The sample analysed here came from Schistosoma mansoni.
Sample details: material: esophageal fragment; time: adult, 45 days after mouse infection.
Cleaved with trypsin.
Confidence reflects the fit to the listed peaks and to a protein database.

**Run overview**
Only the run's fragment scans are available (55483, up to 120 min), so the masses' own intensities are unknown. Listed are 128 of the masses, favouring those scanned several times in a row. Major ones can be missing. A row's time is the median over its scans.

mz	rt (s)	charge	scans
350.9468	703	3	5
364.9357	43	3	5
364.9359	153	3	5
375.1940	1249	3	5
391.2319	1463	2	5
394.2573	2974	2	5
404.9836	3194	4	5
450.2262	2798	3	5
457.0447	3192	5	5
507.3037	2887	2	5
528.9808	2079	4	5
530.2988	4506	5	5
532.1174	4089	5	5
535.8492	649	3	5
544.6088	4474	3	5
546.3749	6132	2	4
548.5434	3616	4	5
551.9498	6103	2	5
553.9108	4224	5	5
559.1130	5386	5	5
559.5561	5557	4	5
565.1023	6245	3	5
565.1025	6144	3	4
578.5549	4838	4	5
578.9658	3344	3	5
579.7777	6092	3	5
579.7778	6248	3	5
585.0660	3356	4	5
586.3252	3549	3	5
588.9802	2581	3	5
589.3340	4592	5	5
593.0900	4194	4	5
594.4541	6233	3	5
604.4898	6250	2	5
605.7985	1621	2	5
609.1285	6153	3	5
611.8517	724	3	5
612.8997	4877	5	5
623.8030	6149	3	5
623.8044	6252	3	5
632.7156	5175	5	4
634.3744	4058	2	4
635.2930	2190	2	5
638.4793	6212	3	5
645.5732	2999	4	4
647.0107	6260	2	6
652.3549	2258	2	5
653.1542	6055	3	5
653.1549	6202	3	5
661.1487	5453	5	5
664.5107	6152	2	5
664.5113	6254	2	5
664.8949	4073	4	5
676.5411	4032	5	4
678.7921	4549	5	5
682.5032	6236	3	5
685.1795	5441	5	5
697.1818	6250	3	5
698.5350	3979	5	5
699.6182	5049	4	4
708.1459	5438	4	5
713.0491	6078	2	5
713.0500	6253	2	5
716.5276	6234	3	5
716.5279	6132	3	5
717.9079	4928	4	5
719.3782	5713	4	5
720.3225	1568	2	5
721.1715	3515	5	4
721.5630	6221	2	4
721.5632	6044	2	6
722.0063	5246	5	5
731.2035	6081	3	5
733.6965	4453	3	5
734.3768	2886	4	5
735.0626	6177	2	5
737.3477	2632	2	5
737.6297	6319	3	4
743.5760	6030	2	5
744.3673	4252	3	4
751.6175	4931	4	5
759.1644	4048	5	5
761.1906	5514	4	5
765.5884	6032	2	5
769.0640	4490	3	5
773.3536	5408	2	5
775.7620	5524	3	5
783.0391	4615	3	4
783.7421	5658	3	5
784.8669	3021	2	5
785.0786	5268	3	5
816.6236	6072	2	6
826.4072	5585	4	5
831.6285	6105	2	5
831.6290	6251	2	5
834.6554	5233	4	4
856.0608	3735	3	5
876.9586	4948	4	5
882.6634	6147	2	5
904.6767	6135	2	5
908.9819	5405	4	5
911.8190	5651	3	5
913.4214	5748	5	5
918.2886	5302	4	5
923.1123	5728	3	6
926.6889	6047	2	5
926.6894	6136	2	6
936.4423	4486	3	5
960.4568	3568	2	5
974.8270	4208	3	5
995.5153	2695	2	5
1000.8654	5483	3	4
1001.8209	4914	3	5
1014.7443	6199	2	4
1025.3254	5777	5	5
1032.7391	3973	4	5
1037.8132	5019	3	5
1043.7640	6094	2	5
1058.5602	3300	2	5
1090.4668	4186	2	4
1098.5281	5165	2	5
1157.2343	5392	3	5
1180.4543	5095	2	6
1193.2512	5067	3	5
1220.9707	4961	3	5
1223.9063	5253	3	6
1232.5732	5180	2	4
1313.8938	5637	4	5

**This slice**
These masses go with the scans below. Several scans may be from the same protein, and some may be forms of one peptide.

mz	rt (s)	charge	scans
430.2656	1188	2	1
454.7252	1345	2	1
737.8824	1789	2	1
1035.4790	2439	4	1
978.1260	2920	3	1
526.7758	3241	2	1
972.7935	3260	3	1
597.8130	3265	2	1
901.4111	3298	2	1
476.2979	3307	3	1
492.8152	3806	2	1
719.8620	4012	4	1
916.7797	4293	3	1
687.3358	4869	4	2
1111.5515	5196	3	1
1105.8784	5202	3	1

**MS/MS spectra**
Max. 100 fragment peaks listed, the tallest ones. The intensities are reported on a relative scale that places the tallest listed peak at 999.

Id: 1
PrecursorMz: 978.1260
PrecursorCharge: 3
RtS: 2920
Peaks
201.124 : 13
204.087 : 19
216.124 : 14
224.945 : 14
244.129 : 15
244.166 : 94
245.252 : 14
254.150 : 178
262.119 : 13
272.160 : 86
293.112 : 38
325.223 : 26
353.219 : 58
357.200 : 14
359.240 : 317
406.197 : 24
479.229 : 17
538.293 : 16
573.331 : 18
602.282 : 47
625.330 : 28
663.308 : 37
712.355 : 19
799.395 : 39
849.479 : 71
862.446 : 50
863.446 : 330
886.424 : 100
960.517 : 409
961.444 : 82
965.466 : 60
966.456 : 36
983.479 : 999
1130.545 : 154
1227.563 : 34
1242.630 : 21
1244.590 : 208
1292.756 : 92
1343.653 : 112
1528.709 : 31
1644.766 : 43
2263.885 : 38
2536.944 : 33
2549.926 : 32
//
Candidate: LASVGQM[Oxidation]TSFNHDGQVNFPSSSSSYIR
Confidence: fairly high, 90%
Alternative assignments: n/a
Annotated peaks:
983.479,y9
1244.590,y11
254.150,b3-H2O
1130.545,y10
1343.653,y12
886.424,y8
244.166,a3
272.160,b3
965.466,y9-H2O
353.219,b4-H2O
799.395,y7
966.456,y9-NH3
1227.563,y11-NH3
625.330,y5
712.355,y6
538.293,y4
244.129,internal-SVG
262.119,internal-FN

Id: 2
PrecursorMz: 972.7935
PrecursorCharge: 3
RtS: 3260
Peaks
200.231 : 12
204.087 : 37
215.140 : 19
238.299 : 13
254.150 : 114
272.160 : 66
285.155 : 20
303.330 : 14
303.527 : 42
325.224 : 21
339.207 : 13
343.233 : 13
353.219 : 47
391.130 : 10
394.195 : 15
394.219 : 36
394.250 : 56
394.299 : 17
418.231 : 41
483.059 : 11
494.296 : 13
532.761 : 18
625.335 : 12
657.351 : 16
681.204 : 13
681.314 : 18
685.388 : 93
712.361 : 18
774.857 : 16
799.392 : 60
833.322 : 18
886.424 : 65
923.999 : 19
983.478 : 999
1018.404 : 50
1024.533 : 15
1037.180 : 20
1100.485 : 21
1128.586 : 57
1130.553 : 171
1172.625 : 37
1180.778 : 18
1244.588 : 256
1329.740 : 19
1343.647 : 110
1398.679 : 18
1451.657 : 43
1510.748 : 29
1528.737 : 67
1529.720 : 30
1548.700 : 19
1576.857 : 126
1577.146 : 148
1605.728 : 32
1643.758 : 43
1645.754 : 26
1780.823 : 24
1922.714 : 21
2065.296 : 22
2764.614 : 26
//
Relative to scan 1, this peptide measures about 16.00 Da lighter. Recurring here: that scan's y5, y6, y7, y8, y9, y10, y11 and y12.
Candidate: LASVGQMTSFNHDGQVNFPSSSSSYIR
Confidence: fairly high, 90%
Alternative assignments: n/a
Annotated peaks:
983.478,y9
1244.588,y11
1130.553,y10
254.150,b3-H2O
1343.647,y12
1528.737,y14
272.160,b3
886.424,y8
799.392,y7
353.219,b4-H2O
1643.758,y15
1780.823,y16
285.155,internal-VGQ
712.361,y6
625.335,y5

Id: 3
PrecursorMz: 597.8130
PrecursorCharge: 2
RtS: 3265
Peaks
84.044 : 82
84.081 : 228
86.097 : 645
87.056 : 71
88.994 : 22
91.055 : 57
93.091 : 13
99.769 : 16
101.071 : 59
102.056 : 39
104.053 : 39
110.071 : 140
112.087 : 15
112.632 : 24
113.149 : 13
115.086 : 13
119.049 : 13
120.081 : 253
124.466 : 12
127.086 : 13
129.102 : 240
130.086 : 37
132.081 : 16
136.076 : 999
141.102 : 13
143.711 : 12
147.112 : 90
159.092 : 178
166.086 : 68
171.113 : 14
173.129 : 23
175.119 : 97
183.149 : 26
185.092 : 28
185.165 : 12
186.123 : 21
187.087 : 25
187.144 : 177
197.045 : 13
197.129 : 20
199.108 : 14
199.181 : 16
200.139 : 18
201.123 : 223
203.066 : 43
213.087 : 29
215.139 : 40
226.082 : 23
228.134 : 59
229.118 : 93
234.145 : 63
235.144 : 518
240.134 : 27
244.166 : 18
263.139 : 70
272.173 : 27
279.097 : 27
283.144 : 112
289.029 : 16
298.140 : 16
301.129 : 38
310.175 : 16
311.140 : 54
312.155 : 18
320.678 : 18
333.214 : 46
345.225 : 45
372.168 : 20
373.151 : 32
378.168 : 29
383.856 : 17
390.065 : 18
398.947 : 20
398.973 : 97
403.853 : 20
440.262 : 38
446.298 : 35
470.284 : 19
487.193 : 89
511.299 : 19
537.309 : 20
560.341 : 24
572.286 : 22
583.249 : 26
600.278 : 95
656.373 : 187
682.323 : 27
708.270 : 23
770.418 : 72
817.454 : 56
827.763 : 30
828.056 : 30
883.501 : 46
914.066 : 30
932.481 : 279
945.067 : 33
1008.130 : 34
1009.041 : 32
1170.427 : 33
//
Candidate: YVDAWNLVSK
Confidence: high, 99%
Alternative assignments: n/a
Annotated peaks:
136.076,immonium Y
86.097,immonium L/I
235.144,a2
932.481,y8
129.102,y1-H2O
84.081,immonium K-NH3
159.092,immonium W
147.112,y1
487.193,internal-DAWN
87.056,immonium N
263.139,b2
234.145,y2
228.134,internal-NL
817.454,y7
333.214,y3
301.129,internal-WN
130.086,y1-NH3
446.298,y4
373.151,internal-DAW
378.168,b3
560.341,y5
372.168,internal-AWN
200.139,internal-NL-CO

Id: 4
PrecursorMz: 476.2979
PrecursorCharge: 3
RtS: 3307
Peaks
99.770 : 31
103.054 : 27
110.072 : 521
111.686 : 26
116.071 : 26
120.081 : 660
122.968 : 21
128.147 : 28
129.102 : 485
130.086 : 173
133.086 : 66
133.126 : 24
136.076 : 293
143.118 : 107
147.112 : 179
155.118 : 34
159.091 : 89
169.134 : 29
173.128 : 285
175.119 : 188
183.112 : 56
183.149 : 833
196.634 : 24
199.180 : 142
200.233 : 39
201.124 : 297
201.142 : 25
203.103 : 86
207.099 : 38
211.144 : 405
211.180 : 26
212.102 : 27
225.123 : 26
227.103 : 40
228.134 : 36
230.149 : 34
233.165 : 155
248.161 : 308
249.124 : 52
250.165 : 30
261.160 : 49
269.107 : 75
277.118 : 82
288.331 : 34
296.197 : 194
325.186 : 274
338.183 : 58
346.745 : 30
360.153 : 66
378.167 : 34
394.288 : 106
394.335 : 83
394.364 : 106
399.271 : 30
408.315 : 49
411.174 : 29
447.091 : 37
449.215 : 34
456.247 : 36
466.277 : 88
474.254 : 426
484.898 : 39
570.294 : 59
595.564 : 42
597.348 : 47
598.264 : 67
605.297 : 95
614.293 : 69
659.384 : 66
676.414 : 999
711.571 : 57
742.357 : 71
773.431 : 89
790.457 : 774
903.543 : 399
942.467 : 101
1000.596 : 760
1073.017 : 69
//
Candidate: LSIIPLNPIYKR
Confidence: high, 98%
Alternative assignments: n/a
Annotated peaks:
676.414,y5
790.457,y6
1000.596,y8
903.543,y7
201.124,b2
136.076,immonium Y
173.128,a2
325.186,internal-PLN
296.197,b3-H2O
175.119,y1
773.431,y6-NH3
466.277,y3
659.384,y5-NH3
183.112,b2-H2O

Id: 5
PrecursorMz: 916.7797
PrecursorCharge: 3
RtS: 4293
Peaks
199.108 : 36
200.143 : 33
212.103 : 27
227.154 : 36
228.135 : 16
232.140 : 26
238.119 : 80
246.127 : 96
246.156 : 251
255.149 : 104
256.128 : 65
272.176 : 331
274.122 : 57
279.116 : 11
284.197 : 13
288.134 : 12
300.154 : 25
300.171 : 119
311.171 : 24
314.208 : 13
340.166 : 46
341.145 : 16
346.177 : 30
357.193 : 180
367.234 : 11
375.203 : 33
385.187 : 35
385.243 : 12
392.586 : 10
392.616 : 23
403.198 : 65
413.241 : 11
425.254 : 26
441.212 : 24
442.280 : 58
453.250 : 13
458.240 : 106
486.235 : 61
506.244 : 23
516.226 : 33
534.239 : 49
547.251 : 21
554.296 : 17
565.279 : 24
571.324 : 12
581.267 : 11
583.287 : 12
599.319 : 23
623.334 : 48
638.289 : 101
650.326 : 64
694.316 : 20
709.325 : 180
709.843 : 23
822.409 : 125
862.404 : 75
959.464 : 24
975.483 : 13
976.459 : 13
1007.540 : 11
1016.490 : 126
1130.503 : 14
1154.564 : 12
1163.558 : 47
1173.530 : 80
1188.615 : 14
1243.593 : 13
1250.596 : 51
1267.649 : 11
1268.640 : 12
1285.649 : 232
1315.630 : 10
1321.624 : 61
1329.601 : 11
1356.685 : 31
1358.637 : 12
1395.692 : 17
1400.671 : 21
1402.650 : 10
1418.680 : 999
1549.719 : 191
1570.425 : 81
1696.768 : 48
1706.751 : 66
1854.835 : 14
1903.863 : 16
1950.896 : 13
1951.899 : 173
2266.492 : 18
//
Candidate: WIGIEPTPGTFMPASFGHLAGGYDAR
Confidence: high, 99%
Alternative assignments: n/a
Annotated peaks:
1418.680,y14
272.176,a2
246.156,y2
1549.719,y15
357.193,b3
709.325,y7
1951.899,y19
1016.490,y10
822.409,y8
300.171,b2
638.289,y6
238.119,internal-TPG-H2O
256.128,internal-TPG
403.198,y8-NH3++
1321.624,y13
1250.596,y12
534.239,internal-PGTFM
1163.558,y11
199.108,internal-PT
300.154,internal-GIE
959.464,y9
599.319,b5
709.843,y14++
1400.671,y14-H2O
284.197,internal-IGI
976.459,y19++
571.324,a5
413.241,internal-IGIE
279.116,internal-FM
581.267,y5
Probably mixed in: YSILAPNVIPDGFVDGR (2+), giving y2 232.140, y6 650.326, y8 862.404, y9 975.483, y12 1285.649, y13 1356.685

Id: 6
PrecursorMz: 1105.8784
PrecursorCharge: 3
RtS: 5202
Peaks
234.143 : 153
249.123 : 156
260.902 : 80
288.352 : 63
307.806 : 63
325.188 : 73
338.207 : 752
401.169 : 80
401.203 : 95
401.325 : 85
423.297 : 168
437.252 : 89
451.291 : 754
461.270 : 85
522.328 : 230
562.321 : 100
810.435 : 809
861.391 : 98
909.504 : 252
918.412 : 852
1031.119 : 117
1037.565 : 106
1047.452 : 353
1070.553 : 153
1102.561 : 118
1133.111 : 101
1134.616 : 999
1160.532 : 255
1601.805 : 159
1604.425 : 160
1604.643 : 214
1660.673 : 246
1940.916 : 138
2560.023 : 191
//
Candidate: [Gln->pyro-Glu]-QILLASFDQAIHTTNWEDDPQVTFTNLSK
Confidence: fairly high, 90%
Alternative assignments: n/a
Annotated peaks:
1134.616,y10
810.435,y7
451.291,b4
338.207,b3
909.504,y8
522.328,b5
423.297,a4
249.123,internal-TF
234.143,y2
1070.553,b10
1037.565,y9
562.321,y5
461.270,y4
325.188,internal-PQV

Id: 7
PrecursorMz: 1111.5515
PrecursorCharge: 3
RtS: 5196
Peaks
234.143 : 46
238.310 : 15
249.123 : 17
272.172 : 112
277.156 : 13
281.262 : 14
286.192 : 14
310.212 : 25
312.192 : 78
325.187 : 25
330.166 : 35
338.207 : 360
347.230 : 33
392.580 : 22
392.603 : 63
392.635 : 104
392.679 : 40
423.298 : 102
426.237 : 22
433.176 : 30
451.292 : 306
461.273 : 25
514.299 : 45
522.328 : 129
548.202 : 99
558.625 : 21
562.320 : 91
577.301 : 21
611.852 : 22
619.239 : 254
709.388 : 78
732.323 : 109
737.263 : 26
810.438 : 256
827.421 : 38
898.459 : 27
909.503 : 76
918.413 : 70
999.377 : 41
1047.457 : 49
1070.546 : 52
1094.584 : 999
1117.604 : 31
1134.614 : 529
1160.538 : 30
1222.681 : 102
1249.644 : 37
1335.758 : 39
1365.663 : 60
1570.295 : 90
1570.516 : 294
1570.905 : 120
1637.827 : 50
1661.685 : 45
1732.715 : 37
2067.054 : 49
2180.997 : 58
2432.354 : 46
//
Compared with scan 6, the neutral mass is about 17.02 Da heavier. The peaks in common include scan 6's y2, y4, y5, y7, y8 and y10.
Candidate: QILLASFDQAIHTTNWEDDPQVTFTNLSK
Confidence: fairly high, 90%
Alternative assignments: n/a
Annotated peaks:
1134.614,y10
338.207,b3-NH3
451.292,b4-NH3
810.438,y7
522.328,b5-NH3
562.320,y5
709.388,y6
909.503,y8
1070.546,b10-NH3
234.143,y2
1249.644,y11
347.230,y3
325.187,internal-PQV
461.273,y4
426.237,internal-PQVT

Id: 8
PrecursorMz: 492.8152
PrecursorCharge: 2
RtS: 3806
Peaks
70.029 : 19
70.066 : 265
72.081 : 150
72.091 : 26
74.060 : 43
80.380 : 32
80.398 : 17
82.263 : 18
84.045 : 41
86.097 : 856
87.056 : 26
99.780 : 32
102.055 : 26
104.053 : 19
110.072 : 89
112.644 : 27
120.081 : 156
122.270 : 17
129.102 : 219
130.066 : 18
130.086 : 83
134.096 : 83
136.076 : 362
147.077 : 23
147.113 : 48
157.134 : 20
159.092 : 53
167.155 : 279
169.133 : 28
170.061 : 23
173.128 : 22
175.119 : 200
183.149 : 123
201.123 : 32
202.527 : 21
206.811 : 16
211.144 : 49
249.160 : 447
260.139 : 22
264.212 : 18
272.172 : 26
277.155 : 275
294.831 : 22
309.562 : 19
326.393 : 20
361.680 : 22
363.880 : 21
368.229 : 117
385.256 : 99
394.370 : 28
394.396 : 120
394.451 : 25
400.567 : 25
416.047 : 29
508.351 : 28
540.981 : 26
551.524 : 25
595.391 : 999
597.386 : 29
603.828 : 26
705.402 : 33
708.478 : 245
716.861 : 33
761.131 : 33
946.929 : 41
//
Candidate: YLLPLPIR
Confidence: fairly high, 85%
Alternative assignments: n/a
Annotated peaks:
595.391,y5
86.097,immonium L/I
249.160,a2
136.076,immonium Y
277.155,b2
70.066,immonium P
708.478,y6
175.119,y1
183.149,internal-LP-CO
368.229,y3-NH3
385.256,y3
211.144,internal-LP

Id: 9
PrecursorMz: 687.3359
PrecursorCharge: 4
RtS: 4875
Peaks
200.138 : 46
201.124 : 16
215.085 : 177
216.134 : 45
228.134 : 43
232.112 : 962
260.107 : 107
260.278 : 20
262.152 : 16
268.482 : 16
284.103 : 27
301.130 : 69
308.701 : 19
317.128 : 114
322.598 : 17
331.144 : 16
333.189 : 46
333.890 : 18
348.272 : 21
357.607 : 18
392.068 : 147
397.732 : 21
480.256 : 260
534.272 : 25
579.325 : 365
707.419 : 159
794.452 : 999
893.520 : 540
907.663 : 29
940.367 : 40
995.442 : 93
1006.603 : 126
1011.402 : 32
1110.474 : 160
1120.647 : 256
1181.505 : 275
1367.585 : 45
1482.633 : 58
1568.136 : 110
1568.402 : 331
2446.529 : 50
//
Candidate: C[Carbamidomethyl]VGLC[Carbamidomethyl]MDRYVDAWNLVSKVFASR
Confidence: high, 99%
Alternative assignments: n/a
Annotated peaks:
794.452,y7
232.112,a2
893.520,y8
579.325,y5
480.256,y4
1120.647,y10
707.419,y6
1006.603,y9
317.128,b3
260.107,b2
301.130,internal-WN
333.189,y3
200.138,internal-NL-CO
216.134,internal-SK
228.134,internal-NL
397.732,y7++
262.152,y2
331.144,internal-GLC[Carbamidomethyl]

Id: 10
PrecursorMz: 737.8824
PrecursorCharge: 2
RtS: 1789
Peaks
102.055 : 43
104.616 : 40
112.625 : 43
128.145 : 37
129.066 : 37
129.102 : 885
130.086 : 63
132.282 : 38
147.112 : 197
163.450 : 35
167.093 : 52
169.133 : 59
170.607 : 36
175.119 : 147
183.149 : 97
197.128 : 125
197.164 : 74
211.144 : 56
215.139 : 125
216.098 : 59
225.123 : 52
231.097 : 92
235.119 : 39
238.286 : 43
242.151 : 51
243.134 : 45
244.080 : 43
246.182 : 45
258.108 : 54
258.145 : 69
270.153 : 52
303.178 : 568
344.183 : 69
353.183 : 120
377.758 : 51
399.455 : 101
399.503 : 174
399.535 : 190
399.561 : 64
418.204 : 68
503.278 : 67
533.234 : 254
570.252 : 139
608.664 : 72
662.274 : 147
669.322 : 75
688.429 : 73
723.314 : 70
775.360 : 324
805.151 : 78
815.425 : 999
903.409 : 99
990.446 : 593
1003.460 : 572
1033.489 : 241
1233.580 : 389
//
Candidate: KLAESMPGASGAEVK
Confidence: fairly high, 90%
Alternative assignments: n/a
Annotated peaks:
815.425,y9
129.102,y1-H2O
1233.580,y13
1033.489,y11
147.112,y1
503.278,y5
130.086,y1-NH3
216.098,internal-GAS
258.108,internal-GAE
246.182,y2
102.055,immonium E

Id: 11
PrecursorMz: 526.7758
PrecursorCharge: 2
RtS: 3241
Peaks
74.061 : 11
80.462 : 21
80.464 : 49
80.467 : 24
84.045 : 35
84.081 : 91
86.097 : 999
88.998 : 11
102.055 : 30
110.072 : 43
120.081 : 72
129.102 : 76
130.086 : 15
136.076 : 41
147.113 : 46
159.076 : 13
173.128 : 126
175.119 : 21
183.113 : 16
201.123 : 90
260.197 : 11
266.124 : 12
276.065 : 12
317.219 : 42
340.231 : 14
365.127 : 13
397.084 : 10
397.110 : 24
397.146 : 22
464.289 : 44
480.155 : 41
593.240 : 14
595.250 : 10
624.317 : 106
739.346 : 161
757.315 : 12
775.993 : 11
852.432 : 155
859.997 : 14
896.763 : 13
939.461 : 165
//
Candidate: ISIDC[Carbamidomethyl]FGIK
Confidence: high, 99%
Alternative assignments: n/a
Annotated peaks:
86.097,immonium L/I
939.461,y8
739.346,y6
852.432,y7
173.128,a2
624.317,y5
84.081,immonium K-NH3
201.123,b2
129.102,y1-H2O
120.081,immonium F
147.113,y1
464.289,y4
317.219,y3
480.155,internal-DC[Carbamidomethyl]FG
183.113,b2-H2O
130.086,y1-NH3
365.127,internal-C[Carbamidomethyl]FG
276.065,internal-DC[Carbamidomethyl]
260.197,y2

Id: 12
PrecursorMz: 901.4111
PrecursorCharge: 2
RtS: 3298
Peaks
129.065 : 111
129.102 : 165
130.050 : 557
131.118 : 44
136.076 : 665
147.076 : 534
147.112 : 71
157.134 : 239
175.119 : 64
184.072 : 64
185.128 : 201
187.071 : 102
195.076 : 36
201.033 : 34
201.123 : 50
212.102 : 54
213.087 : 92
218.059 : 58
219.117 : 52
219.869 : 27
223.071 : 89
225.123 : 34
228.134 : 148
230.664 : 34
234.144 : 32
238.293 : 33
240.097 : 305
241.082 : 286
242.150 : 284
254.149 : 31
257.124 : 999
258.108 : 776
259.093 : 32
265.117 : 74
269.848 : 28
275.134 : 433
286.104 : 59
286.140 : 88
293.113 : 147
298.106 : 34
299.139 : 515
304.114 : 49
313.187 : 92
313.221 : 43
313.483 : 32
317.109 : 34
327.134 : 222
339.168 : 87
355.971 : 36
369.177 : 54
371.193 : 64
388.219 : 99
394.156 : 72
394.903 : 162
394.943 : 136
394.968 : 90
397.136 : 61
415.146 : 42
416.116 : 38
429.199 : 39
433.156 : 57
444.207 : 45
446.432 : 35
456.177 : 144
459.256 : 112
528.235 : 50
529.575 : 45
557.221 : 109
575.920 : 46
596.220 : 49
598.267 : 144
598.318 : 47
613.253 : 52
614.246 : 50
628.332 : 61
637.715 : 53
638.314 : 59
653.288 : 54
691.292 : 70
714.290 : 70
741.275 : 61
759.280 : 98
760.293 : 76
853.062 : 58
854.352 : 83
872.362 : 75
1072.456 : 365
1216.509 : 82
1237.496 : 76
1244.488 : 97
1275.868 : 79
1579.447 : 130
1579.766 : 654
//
Candidate: YYETSDIGEEGVALQQ
Confidence: high, 99%
Alternative assignments: n/a
Annotated peaks:
257.124,y2-H2O
258.108,y2-NH3
136.076,immonium Y
130.050,y1-NH3
147.076,y1
299.139,a2
275.134,y2
327.134,b2
228.134,internal-GVA
456.177,b3
459.256,y4
129.065,y1-H2O
557.221,b4
388.219,y3
759.280,b6
1244.488,b11
313.187,internal-ALQ
286.140,internal-DIG
854.352,b7-H2O
872.362,b7
371.193,y3-NH3
741.275,b6-H2O
286.104,internal-TSD-H2O
433.156,internal-ETSD
304.114,internal-TSD
598.318,y6-NH3
429.199,internal-IGEE

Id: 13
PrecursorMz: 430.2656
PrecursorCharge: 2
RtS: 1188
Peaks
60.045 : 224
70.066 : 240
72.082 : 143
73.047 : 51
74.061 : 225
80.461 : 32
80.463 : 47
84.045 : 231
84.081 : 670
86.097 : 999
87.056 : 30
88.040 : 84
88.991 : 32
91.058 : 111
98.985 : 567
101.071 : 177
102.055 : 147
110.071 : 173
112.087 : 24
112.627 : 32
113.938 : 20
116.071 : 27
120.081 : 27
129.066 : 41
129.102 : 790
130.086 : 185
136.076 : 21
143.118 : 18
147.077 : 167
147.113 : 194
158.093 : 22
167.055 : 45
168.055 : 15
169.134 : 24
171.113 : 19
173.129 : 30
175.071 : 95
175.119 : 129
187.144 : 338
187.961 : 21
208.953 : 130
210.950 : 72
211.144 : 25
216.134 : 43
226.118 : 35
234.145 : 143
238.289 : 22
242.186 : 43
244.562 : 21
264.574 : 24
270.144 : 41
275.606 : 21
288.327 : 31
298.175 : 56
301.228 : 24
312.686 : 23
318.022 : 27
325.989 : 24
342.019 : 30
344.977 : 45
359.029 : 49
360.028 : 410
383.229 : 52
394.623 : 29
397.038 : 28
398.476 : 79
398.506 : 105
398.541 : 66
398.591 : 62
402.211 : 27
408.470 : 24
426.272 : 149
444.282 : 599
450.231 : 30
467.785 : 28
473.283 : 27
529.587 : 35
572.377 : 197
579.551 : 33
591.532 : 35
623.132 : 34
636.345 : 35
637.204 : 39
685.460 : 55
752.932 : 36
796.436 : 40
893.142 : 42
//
Candidate: SSLKPLSK
Confidence: high, 99%
Alternative assignments: n/a
Annotated peaks:
86.097,immonium L/I
129.102,y1-H2O
84.081,immonium K-NH3
444.282,y4
70.066,immonium P
60.045,a1
572.377,y5
147.113,y1
130.086,y1-NH3
147.077,a2
426.272,y4-H2O
234.145,y2
175.071,b2
298.175,internal-PLS
685.460,y6
216.134,y2-H2O
270.144,b3-H2O

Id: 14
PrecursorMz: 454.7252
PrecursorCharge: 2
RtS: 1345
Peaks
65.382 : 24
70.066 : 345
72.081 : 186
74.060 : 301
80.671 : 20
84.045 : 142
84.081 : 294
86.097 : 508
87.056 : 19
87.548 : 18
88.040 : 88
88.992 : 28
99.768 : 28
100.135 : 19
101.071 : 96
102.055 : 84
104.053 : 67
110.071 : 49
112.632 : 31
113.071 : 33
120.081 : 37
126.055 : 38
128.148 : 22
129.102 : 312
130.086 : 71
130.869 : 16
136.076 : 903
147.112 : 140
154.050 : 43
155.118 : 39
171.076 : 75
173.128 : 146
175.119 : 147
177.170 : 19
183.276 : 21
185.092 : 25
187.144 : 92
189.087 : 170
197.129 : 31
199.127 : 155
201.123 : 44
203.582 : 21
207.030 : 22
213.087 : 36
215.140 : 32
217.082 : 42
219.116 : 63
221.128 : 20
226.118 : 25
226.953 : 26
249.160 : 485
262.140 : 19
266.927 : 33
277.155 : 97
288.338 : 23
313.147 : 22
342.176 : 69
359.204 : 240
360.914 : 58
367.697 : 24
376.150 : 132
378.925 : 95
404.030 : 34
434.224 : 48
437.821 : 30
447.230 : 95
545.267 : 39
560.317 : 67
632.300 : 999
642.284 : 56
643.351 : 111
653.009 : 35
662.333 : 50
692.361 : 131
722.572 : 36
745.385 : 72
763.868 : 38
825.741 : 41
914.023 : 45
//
Candidate: YLSGEPSR
Confidence: fairly high, 95%
Alternative assignments: n/a
Annotated peaks:
632.300,y6
136.076,immonium Y
86.097,immonium L/I
249.160,a2
70.066,immonium P
359.204,y3
175.119,y1
173.128,internal-LS-CO
84.045,immonium E-H2O
277.155,b2
102.055,immonium E
745.385,y7
342.176,y3-NH3
201.123,internal-LS
545.267,y5
185.092,internal-PS

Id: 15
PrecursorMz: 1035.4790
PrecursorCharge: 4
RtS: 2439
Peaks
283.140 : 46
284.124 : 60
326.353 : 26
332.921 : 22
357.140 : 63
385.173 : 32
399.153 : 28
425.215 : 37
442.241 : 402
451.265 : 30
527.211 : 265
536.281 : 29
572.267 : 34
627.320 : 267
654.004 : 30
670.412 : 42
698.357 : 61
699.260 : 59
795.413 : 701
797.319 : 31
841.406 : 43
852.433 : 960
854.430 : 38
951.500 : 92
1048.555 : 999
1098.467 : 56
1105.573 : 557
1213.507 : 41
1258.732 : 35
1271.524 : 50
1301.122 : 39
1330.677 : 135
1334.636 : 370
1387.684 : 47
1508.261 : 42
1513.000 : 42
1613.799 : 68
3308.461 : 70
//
Candidate: VLHSFPNQNNDDHNNQTNAISPPLHDNLHTLDTYSR
Confidence: low, 45%
Alternative assignments: n/a
Annotated peaks:
795.413,b7
1105.573,y9
1334.636,y11
841.406,y14++
425.215,y3

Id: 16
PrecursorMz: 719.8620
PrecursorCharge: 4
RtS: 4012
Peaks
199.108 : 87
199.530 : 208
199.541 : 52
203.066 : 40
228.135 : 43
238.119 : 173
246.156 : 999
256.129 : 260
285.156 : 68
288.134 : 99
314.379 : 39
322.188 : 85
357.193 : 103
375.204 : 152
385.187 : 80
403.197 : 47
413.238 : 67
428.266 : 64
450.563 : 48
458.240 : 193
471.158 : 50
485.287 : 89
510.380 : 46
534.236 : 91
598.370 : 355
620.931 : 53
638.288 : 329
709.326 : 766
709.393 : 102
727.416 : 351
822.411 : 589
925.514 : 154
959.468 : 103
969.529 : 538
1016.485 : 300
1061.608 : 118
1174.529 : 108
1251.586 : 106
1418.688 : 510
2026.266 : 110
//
Against scan 5, this peptide measures about 128.10 Da heavier. Shared peaks include that scan's y2, y6, y7, y8, y9, y10 and y14. Moved by the same mass: that scan's b2 to 428.266 (b3 here), b3 to 485.287 (b4 here), b5 to 727.416 (b6 here).
Candidate: KWIGIEPTPGTFMPASFGHLAGGYDAR
Confidence: fairly high, 90%
Alternative assignments: n/a
Annotated peaks:
246.156,y2
709.326,y7
822.411,y8
1418.688,y14
598.370,b5
727.416,b6
638.288,y6
1016.485,y10
256.129,internal-TPG
238.119,internal-TPG-H2O
925.514,b8
959.468,y9
357.193,internal-WIG
534.236,internal-PGTFM
485.287,b4
199.108,internal-PT
322.188,internal-HLA
413.238,internal-IGIE
428.266,b3
403.197,y8-NH3++

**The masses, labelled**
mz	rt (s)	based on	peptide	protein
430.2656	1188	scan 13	SSLKPLSK	Proteolipid protein (A0A3Q0KHN5)
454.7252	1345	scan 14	YLSGEPSR	26S proteasome regulatory subunit 8 (A0A3Q0KKA3)
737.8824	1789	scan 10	KLAESMPGASGAEVK	26S proteasome regulatory subunit 8 (A0A3Q0KKA3)
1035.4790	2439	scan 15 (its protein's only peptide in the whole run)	VLHSFPNQNNDDHNNQTNAISPPLHDNLHTLDTYSR (only a guess)	Ell related (A0A3Q0KJ53), if the peptide is right (rests on one peptide)
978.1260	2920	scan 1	LASVGQM[Oxidation]TSFNHDGQVNFPSSSSSYIR	Proteolipid protein (A0A3Q0KHN5)
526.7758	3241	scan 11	ISIDC[Carbamidomethyl]FGIK	Calcium-binding protein, putative (G4LZ30)
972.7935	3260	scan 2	LASVGQMTSFNHDGQVNFPSSSSSYIR	Proteolipid protein (A0A3Q0KHN5)
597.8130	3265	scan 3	YVDAWNLVSK	Mitochondrial import inner membrane translocase subunit (G4VKK3)
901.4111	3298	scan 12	YYETSDIGEEGVALQQ	Proteolipid protein (A0A3Q0KHN5)
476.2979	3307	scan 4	LSIIPLNPIYKR	Calcium-binding protein, putative (G4LZ30)
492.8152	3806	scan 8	YLLPLPIR	Calcium-binding protein, putative (G4LZ30)
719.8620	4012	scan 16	KWIGIEPTPGTFMPASFGHLAGGYDAR	Thimet oligopeptidase (M03 family) (G4LW91)
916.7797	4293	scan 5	WIGIEPTPGTFMPASFGHLAGGYDAR	Thimet oligopeptidase (M03 family) (G4LW91)
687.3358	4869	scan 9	C[Carbamidomethyl]VGLC[Carbamidomethyl]MDRYVDAWNLVSKVFASR	Mitochondrial import inner membrane translocase subunit (G4VKK3)
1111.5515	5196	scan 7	QILLASFDQAIHTTNWEDDPQVTFTNLSK	Thimet oligopeptidase (M03 family) (G4LW91)
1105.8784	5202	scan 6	[Gln->pyro-Glu]-QILLASFDQAIHTTNWEDDPQVTFTNLSK	Thimet oligopeptidase (M03 family) (G4LW91)

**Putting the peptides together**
- Scans 1, 2, 12 and 13: 3 peptides of Proteolipid protein (A0A3Q0KHN5). These scans cover residues 150-176, 264-271 and 365-380 of its 380 residues.
- Scans 3 and 9: 2 peptides of Mitochondrial import inner membrane translocase subunit (G4VKK3). These scans cover residues 61-83 of its 91 residues.
- Scans 4, 8 and 11: 3 peptides of Calcium-binding protein, putative (G4LZ30). These scans cover residues 200-208, 248-255 and 285-296 of its 503 residues.
- Scans 5, 6, 7 and 16: 3 peptides of Thimet oligopeptidase (M03 family) (G4LW91). These scans cover residues 552-607 of its 682 residues.
- Scans 10 and 14: 2 peptides of 26S proteasome regulatory subunit 8 (A0A3Q0KKA3). These scans cover residues 16-23 and 370-384 of its 430 residues.